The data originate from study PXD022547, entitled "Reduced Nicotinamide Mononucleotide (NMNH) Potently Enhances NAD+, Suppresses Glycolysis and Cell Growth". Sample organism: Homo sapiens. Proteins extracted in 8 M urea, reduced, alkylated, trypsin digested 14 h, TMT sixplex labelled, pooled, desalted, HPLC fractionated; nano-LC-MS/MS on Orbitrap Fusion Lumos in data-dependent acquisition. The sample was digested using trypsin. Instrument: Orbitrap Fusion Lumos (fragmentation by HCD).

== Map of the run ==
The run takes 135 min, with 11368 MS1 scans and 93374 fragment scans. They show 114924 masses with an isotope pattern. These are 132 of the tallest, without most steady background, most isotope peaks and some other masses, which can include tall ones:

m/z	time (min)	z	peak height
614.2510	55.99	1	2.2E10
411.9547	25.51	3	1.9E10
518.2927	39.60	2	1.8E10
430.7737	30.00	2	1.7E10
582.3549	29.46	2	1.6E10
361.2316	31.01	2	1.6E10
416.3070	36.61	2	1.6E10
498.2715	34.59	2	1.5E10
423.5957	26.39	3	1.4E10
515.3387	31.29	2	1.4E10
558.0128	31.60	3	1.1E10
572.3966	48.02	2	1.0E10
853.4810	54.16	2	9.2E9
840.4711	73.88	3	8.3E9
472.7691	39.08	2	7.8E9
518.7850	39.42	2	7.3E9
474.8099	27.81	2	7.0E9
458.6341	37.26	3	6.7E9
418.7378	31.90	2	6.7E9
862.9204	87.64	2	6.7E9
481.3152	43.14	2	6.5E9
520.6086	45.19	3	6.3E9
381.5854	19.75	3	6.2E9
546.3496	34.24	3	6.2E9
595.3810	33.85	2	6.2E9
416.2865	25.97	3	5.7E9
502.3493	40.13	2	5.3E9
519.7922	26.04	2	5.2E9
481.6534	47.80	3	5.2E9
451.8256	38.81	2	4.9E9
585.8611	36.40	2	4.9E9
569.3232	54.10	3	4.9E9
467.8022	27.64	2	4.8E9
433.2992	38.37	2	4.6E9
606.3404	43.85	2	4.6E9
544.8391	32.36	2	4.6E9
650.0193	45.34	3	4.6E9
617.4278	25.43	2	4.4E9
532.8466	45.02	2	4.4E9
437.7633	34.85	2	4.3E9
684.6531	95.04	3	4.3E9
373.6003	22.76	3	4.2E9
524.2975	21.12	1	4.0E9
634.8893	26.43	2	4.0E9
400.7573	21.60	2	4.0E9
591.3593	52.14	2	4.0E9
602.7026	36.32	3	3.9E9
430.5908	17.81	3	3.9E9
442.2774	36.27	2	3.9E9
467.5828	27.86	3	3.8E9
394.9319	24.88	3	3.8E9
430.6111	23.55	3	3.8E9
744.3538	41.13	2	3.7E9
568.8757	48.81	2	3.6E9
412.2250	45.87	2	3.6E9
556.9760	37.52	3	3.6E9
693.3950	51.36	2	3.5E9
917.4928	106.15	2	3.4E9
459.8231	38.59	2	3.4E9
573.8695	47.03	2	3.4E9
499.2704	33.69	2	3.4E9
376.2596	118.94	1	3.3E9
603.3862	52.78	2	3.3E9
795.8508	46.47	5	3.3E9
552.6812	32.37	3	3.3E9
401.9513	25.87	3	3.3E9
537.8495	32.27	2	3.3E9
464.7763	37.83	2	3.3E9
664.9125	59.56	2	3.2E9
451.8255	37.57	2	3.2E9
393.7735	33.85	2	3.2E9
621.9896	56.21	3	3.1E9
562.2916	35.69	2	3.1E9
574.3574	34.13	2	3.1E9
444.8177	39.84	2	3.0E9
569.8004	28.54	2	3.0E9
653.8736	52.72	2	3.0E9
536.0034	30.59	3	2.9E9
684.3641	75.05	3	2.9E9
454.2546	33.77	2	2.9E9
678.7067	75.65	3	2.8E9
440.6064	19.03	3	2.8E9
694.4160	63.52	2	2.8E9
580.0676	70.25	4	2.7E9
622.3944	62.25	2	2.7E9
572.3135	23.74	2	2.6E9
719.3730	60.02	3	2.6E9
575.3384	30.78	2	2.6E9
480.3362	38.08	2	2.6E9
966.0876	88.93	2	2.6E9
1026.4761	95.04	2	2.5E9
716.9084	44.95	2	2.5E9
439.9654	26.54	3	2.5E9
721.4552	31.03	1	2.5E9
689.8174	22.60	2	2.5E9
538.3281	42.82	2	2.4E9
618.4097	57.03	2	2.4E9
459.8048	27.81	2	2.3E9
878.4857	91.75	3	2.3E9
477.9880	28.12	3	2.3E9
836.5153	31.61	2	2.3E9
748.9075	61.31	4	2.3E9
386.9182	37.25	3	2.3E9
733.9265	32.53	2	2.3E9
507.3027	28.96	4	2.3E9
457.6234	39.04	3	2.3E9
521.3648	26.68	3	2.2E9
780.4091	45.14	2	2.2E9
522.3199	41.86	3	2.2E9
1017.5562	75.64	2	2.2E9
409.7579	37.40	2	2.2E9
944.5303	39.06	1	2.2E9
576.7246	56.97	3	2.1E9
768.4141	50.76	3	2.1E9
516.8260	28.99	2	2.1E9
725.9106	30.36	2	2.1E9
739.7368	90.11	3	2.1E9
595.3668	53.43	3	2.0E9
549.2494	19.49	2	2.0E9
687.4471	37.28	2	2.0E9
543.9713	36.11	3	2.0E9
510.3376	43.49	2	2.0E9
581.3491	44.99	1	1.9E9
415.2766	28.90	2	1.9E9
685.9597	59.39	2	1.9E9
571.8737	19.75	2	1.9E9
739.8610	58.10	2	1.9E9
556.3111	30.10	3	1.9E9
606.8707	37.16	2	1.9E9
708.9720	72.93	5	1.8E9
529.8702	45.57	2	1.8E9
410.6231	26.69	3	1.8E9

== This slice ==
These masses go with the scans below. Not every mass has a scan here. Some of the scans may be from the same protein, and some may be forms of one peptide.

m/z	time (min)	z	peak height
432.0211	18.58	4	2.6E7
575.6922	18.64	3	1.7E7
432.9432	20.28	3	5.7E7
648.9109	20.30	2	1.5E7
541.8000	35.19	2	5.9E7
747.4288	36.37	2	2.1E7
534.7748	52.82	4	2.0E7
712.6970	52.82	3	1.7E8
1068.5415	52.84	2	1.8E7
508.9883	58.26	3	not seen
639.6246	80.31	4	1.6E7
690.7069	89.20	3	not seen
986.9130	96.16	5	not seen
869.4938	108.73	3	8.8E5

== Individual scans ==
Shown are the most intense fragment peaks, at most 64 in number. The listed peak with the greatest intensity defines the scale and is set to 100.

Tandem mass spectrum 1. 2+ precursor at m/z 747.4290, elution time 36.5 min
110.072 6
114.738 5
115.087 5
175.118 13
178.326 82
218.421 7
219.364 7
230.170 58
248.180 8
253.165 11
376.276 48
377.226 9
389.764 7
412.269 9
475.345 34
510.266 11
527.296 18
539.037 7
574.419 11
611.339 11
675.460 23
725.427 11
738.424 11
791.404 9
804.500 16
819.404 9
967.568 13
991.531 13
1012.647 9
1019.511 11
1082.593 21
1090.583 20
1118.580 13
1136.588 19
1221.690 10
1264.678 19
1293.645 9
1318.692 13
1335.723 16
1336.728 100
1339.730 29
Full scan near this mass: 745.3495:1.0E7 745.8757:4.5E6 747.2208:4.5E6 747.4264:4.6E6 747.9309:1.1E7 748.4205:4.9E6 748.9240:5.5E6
Fragment assignments:
y1 +K(tmt) 376.28
y2 +V 475.35
y3 +V 574.42
y4 +T 675.46
y5 +E 804.50
y6 +Y 967.57
y7 +D 1082.59
b4 412.27
b5 +D 527.30
b7 +YE 819.40
b9 +TV 1019.51
b9++ 510.27
b10 +V 1118.58
y8-NH3 1221.69
y8-NH3++ 611.34
a2 115.09
a7 791.40
p-H2O++ 738.42
whole tag 230.17
Candidate: AALRDYETVVK(tmt)
Confidence: 99%
From: Serine/threonine-protein phosphatase 5 (PPP5C, P53041)

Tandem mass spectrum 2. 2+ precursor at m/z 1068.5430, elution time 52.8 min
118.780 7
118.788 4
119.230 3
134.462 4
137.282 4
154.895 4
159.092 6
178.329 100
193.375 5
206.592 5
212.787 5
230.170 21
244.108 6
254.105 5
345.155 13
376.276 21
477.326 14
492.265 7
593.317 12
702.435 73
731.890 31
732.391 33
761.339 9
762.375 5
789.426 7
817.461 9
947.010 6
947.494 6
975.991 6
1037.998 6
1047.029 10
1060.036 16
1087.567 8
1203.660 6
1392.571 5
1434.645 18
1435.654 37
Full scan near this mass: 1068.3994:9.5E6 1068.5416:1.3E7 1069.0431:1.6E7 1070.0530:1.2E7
Fragment assignments:
y1 +K(tmt) 376.28
y2 +T 477.33
y4 +PQ 702.44
y5 +D 817.46
y8 +VMR 1203.66
y10++ +C(cam)V 731.89
b2 +WG 244.11
b3 +T 345.16
b12 1434.65
y7-NH3 1087.57
p-NH3++ 1060.04
imm(W) 159.09
whole tag 230.17
y10++ iso1 732.39
Candidate: WGTLTDC(cam)VVMRDPQTK(tmt)
Confidence: 99%
From: Heterogeneous nuclear ribonucleoprotein A3 (HNRNPA3, P51991)

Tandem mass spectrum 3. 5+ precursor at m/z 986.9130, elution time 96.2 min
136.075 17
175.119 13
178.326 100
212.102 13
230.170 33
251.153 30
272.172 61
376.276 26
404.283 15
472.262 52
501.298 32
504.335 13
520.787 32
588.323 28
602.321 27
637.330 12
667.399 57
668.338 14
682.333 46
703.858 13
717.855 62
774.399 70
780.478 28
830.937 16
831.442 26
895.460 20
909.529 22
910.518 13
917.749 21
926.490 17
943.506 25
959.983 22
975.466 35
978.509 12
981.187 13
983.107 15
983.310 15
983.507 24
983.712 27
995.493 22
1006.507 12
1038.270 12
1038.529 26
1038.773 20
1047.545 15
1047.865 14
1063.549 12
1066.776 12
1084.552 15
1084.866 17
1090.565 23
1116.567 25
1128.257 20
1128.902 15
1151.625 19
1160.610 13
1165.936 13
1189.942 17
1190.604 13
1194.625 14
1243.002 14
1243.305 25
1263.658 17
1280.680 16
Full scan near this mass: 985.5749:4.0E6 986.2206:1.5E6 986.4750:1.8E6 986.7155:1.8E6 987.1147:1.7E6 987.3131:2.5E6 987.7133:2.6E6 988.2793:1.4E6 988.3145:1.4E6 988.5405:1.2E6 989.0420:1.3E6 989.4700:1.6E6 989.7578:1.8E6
Fragment assignments:
y1 +K(tmt) 376.28
y2 +Q 504.34
y3 +Y 667.40
y4 +I 780.48
y5 +E 909.53
y7 +NQ 1151.63
y8 +E 1280.68
y19+++ 926.49
y22+++ +EAY 1047.55
y23+++ +E 1090.57
y24+++ +I 1128.26
b2 +(tmt)-RN(deam) 501.30
b2++ 251.15
b7 943.51
b7++ 472.26
b8++ +P 520.79
b9++ +Y 602.32
b10++ +C(cam) 682.33
b11++ +A 717.86
b12++ +L 774.40
b13++ +I 830.94
b14++ +E 895.46
b15++ +E 959.98
b16++ +A 995.49
y8-NH3 1263.66
p-H2O^5 983.11
p-NH3^5 983.31
NP internal 212.10
imm(Y) 136.08
whole tag 230.17
b13++ iso1 831.44
p-NH3^5 iso1 983.51
p-NH3^5 iso2 983.71
Candidate: (tmt)-RN(deam)GTGINPYC(cam)ALIEEAYGLDK(tmt)IEFLQSHENQEIYQK(tmt) at M+1
Confidence: 85%
From: Importin subunit alpha-5 (KPNA1, P52294)

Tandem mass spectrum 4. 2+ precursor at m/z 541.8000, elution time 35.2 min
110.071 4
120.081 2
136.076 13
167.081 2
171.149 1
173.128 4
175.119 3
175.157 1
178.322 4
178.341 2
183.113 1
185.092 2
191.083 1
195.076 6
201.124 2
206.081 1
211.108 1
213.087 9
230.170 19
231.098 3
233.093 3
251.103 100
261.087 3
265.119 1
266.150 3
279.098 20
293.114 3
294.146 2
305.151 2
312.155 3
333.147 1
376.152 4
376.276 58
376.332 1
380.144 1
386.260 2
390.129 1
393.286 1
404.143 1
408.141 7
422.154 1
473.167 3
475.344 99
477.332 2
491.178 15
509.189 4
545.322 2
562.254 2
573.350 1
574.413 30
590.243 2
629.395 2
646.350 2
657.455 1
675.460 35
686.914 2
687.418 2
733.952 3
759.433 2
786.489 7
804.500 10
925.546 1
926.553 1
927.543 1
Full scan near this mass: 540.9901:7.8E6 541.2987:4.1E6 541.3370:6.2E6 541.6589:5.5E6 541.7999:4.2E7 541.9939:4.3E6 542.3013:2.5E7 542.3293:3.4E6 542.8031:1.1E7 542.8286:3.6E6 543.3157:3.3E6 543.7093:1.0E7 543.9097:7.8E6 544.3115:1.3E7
Against scan 1, the neutral mass is about 411.26 Da lighter. Shared peaks include that scan's y1, y2, y3, y4 and y5. Moved by the same mass: scan 1's b7 to 408.14 (b3 here).
Fragment assignments:
y1 +K(tmt) 376.28
y2 +V 475.34
y3 +V 574.41
y4 +T 675.46
y5 +E 804.50
b2 +DY 279.10
b3 +E 408.14
b4 +T 509.19
y4-H2O 657.46
y5-H2O 786.49
b2-H2O 261.09
b3-H2O 390.13
b4-H2O 491.18
b5-H2O 590.24
a2 251.10
a3 380.14
TV-CO internal 173.13
TV-H2O internal 183.11
TV internal 201.12
ET-H2O internal 213.09
ET internal 231.10
YE-CO internal 265.12
YE internal 293.11
imm(Y) 136.08
whole tag 230.17
Candidate: DYETVVK(tmt)
Confidence: 98%
From: Serine/threonine-protein phosphatase 5 (PPP5C, P53041)

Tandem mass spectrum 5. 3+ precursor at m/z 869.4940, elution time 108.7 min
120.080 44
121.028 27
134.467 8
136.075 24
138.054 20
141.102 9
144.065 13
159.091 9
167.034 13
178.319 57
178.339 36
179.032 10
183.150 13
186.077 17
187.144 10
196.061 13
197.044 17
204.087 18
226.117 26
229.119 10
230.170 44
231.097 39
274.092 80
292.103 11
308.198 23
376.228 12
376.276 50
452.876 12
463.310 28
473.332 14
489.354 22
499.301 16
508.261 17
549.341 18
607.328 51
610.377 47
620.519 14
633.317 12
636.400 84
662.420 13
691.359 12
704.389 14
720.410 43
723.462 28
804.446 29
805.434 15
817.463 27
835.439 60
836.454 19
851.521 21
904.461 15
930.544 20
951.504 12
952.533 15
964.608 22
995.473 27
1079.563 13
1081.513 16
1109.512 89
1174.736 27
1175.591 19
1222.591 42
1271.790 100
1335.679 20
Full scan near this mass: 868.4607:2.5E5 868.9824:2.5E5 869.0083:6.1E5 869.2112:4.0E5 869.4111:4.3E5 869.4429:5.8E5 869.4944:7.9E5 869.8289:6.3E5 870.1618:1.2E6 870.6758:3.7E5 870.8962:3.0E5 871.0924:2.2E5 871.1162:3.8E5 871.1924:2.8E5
Fragment assignments:
y1 +K(tmt) 376.28
y2 +S 463.31
y3 +F 610.38
y4 +L 723.46
y5 +Q 851.52
y6 +L 964.61
y8 +PL 1174.74
y9 +P 1271.79
y9++ 636.40
b2 +(tmt)-DY 508.26
b3 +V 607.33
b4 +L 720.41
b5 +D 835.44
b6 +C(cam) 995.47
b7 +N 1109.51
b8 +I 1222.59
b9 +L 1335.68
a7 1081.51
LD internal 229.12
LPP internal 308.20
PPLLQ internal 549.34
PPLLQL internal 662.42
imm(F) 120.08
imm(Y) 136.08
whole tag 230.17
Candidate: (tmt)-DYVLDC(cam)NILPPLLQLFSK(tmt)
Confidence: 99%
From: Importin subunit alpha-5 (KPNA1, P52294)

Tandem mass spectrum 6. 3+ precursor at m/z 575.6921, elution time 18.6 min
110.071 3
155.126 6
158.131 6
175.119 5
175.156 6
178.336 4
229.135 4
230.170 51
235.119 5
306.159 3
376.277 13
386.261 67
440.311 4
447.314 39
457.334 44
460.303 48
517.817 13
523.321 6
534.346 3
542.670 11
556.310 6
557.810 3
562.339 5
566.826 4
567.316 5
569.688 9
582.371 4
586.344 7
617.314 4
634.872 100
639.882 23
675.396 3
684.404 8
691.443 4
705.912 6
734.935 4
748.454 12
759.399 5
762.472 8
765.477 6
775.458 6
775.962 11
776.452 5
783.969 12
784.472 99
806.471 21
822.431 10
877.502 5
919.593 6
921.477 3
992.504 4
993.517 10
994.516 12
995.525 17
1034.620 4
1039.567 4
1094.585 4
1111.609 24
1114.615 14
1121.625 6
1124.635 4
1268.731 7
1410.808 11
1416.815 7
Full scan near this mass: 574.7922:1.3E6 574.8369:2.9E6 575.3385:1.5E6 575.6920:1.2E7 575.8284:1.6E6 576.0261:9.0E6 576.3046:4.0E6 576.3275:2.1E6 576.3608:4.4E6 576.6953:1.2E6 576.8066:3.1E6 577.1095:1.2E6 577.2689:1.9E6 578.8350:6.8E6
Fragment assignments:
y1 +K(tmt) 376.28
y2 +A 447.31
y3 +D 562.34
y4 +K(tmt) 919.59
y4++ 460.30
y5 +D 1034.62
y5++ 517.82
y6++ +H 586.34
y7 +P 1268.73
y7++ 634.87
y8+++ +K(tmt) 542.67
b2 +VK(tmt) 457.33
b4 +PH 691.44
b5 +D 806.47
b6++ +K(tmt) 582.37
b7++ +D 639.88
b8++ +A 675.40
b2-NH3 440.31
p-H2O+++ 569.69
PH internal 235.12
PHDK(tmt)D internal 822.43
imm(H) 110.07
whole tag 230.17
Candidate: VK(tmt)PHDK(tmt)DAK(tmt)
Confidence: 99%
From: Serine/threonine-protein phosphatase 5 (PPP5C, P53041)

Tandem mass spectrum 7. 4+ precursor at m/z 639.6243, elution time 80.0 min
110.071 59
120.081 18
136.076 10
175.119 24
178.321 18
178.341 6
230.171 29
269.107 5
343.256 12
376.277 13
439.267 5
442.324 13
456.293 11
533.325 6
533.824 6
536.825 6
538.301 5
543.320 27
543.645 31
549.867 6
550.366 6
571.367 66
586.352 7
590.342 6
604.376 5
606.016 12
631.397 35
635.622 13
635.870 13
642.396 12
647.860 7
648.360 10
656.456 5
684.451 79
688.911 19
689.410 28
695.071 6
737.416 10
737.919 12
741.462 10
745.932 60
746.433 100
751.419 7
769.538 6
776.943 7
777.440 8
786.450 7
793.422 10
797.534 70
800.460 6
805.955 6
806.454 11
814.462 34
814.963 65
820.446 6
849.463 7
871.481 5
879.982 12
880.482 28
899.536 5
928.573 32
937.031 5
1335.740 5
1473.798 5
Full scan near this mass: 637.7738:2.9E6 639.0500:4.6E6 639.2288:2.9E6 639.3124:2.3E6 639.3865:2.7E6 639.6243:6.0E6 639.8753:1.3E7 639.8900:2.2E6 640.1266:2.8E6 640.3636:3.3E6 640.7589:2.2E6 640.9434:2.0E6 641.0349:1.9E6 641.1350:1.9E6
Fragment assignments:
y1 +R 175.12
y4 +PAL 456.29
y5 +S 543.32
y6 +V 642.40
y7 +V 741.46
y8++ +K(tmt) 549.87
y9++ +Y 631.40
y10++ +D 688.91
y11++ +N 745.93
y12++ +H 814.46
y13++ +M 879.98
b1 +(tmt)-L 343.26
b2 +V 442.32
b3 +E 571.37
b4 +L 684.45
b5 +L 797.53
b6 +M 928.57
b7++ +H 533.33
b8++ +N 590.34
b9++ +D 647.86
y4-NH3 439.27
y11-NH3++ 737.42
y12-NH3++ 805.96
a4 656.46
a5 769.54
MH internal 269.11
imm(H) 110.07
imm(Y) 136.08
whole tag 230.17
b7++ iso1 533.82
y8++ iso1 550.37
b9++ iso1 648.36
y10++ iso1 689.41
y11-NH3++ iso1 737.92
y11++ iso1 746.43
y12-NH3++ iso1 806.45
y12++ iso1 814.96
Candidate: (tmt)-LVELLMHNDYK(tmt)VVSPALR
Confidence: 99%
From: Importin subunit alpha-5 (KPNA1, P52294) (or a close relative)

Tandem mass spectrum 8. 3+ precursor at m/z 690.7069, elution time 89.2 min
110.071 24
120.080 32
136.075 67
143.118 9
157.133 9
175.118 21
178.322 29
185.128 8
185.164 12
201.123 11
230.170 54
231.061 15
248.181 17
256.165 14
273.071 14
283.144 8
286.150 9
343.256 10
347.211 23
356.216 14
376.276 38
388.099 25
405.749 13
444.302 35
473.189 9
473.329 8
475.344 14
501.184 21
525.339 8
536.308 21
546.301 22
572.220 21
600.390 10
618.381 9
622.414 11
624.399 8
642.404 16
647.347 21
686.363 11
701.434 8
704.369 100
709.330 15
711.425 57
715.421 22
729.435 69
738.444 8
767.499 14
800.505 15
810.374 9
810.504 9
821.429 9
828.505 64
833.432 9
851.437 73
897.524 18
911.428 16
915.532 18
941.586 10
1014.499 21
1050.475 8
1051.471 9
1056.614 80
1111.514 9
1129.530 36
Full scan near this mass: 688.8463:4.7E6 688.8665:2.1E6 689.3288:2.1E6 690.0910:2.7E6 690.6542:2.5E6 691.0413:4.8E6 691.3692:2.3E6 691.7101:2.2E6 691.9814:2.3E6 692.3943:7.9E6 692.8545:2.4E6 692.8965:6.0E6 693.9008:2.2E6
Fragment assignments:
y1 +R 175.12
y5 546.30
y6 +T 647.35
y7 +G 704.37
y8 +F 851.44
y9 +Y 1014.50
y10 +D 1129.53
b1 +(tmt)-L 343.26
b2 +T 444.30
b4 +PT 642.40
b5 +S 729.44
b6 +V 828.51
b7 +L 941.59
b8 +D 1056.61
y2-NH3 286.15
y7-H2O 686.36
y8-H2O 833.43
y10-H2O 1111.51
b4-H2O 624.40
b5-H2O 711.43
a6 800.51
imm(F) 120.08
imm(Y) 136.08
whole tag 230.17
Candidate: (tmt)-LTPTSVLDYFGTGSVQR
Confidence: 99%
From: Replication factor C subunit 1 (RFC1, P35251)

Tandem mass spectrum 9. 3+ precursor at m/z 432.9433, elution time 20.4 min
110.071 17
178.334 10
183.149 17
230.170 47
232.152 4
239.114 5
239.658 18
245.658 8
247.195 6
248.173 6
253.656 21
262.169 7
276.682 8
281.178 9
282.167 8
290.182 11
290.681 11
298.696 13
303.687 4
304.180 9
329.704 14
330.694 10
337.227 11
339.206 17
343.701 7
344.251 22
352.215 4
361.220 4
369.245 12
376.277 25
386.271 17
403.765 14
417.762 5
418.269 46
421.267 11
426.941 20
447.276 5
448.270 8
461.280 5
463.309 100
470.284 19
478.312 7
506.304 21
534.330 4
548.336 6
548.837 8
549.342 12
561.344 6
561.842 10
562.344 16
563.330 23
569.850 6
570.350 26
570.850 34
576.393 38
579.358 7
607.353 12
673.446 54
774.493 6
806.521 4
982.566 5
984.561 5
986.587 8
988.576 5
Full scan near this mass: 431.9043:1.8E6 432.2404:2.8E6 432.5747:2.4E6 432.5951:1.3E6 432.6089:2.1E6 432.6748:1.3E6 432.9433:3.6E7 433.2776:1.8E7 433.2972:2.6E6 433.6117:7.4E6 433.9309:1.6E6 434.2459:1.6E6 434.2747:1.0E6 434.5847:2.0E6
Fragment assignments:
y1 +K(tmt) 376.28
y2 +S 463.31
y3 +L 576.39
y4 +P 673.45
y4++ 337.23
y5 +T 774.49
b1 +(tmt)-R 386.27
b2++ +H 262.17
b4++ +TP 361.22
b5++ +L 417.76
b6++ +S 461.28
y6-H2O++ 447.28
b2-NH3 506.30
b2-NH3++ 253.66
b3-NH3 607.35
b3-H2O++ 303.69
b3-NH3++ 304.18
b4-H2O++ 352.22
p-H2O+++ 426.94
HT internal 239.11
imm(H) 110.07
whole tag 230.17
Candidate: (tmt)-RHTPLSK(tmt)
Confidence: 99%
From: Small ubiquitin-related modifier 3 (SUMO3, P55854) (or a close relative)

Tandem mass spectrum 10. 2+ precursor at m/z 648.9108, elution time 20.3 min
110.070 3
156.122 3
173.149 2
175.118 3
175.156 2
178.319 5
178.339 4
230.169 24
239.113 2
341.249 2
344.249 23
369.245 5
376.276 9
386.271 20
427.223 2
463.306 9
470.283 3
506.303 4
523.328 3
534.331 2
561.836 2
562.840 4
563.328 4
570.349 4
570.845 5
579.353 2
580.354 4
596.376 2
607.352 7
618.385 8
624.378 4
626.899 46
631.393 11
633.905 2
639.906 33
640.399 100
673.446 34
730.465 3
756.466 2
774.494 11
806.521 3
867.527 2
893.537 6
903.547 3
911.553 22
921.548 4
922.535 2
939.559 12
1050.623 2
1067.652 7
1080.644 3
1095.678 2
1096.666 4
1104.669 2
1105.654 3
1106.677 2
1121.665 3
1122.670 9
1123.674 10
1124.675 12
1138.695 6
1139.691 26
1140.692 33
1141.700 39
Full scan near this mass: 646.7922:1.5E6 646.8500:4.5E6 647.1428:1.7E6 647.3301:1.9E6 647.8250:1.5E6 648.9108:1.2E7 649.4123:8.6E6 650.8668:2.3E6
Same neutral mass as scan 9, in a different charge state and at about the same time. The peaks in common include that scan's b1, y1, y2, y4 and y5.
Fragment assignments:
y1 +K(tmt) 376.28
y2 +S 463.31
y4 +PL 673.45
y5 +T 774.49
y6 +H 911.55
b1 +(tmt)-R 386.27
b2 +H 523.33
b3 +T 624.38
b6 +PLS 921.55
y6-H2O 893.54
b2-NH3 506.30
b3-NH3 607.35
a3 596.38
p-H2O++ 639.91
p-NH3++ 640.40
HT internal 239.11
imm(H) 110.07
whole tag 230.17
Candidate: (tmt)-RHTPLSK(tmt)
Confidence: 99%
From: Small ubiquitin-related modifier 3 (SUMO3, P55854) (or a close relative)

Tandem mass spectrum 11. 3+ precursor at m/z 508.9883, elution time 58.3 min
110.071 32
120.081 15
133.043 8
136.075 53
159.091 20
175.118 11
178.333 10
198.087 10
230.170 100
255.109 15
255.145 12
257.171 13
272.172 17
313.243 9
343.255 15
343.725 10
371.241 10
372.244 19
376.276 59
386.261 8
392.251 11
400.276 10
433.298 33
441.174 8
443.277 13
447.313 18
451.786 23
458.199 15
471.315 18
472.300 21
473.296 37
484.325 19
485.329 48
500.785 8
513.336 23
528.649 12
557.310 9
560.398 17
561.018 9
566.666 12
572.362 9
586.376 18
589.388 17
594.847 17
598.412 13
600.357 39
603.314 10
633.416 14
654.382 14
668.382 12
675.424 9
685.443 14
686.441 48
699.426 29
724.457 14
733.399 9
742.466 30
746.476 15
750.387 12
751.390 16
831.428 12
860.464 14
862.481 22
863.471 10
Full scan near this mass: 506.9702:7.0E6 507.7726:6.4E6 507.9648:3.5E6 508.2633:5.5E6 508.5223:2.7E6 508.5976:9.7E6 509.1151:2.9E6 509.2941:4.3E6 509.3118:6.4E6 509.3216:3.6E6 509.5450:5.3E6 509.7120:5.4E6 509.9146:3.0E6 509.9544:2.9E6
Fragment assignments:
y1 +K(tmt) 376.28
y2 +G 433.30
y4 +GV 589.39
y5 +P 686.44
y5++ 343.73
y6++ +P 392.25
b2 +(tmt)-AA 372.24
b3 +L 485.33
b4 +L 598.41
b5 +S 685.44
b6 +G 742.47
y4-NH3 572.36
b6-H2O 724.46
whole tag 230.17
Candidate: (tmt)-AALLSGPPGVGK(tmt)
Confidence: 99%
From: Replication factor C subunit 1 (RFC1, P35251)

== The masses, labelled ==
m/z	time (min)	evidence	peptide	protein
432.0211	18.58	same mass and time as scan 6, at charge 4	VK(tmt)PHDK(tmt)DAK(tmt)	PPP5C
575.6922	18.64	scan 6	VK(tmt)PHDK(tmt)DAK(tmt)	PPP5C
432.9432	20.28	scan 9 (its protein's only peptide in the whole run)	(tmt)-RHTPLSK(tmt)	SUMO3 (or a close relative) (rests on one peptide)
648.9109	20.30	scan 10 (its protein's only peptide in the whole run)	(tmt)-RHTPLSK(tmt)	SUMO3 (or a close relative) (rests on one peptide)
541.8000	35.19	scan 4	DYETVVK(tmt)	PPP5C
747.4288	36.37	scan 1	AALRDYETVVK(tmt)	PPP5C
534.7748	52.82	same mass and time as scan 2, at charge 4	WGTLTDC(cam)VVMRDPQTK(tmt)	HNRNPA3
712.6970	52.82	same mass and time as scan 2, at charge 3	WGTLTDC(cam)VVMRDPQTK(tmt)	HNRNPA3
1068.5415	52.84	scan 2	WGTLTDC(cam)VVMRDPQTK(tmt)	HNRNPA3
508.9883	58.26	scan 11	(tmt)-AALLSGPPGVGK(tmt)	RFC1
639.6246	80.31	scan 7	(tmt)-LVELLMHNDYK(tmt)VVSPALR	KPNA1 (or a close relative)
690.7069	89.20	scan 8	(tmt)-LTPTSVLDYFGTGSVQR	RFC1
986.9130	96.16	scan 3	(tmt)-RN(deam)GTGINPYC(cam)ALIEEAYGLDK(tmt)IEFLQSHENQEIYQK(tmt) at M+1	KPNA1
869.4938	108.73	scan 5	(tmt)-DYVLDC(cam)NILPPLLQLFSK(tmt)	KPNA1

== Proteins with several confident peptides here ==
- Scans 1, 4 and 6: 3 peptides of Serine/threonine-protein phosphatase 5 (PPP5C, P53041). These scans cover residues 114-133 of its 499 residues.
- Scans 3, 5 and 7: 3 peptides of Importin subunit alpha-5 (KPNA1, P52294). These scans cover residues 205-222, 301-318 and 460-495 of its 538 residues. 1 of the peptides could also come from a close relative.
- Scans 8 and 11: 2 peptides of Replication factor C subunit 1 (RFC1, P35251). These scans cover residues 160-176 and 646-657 of its 1148 residues.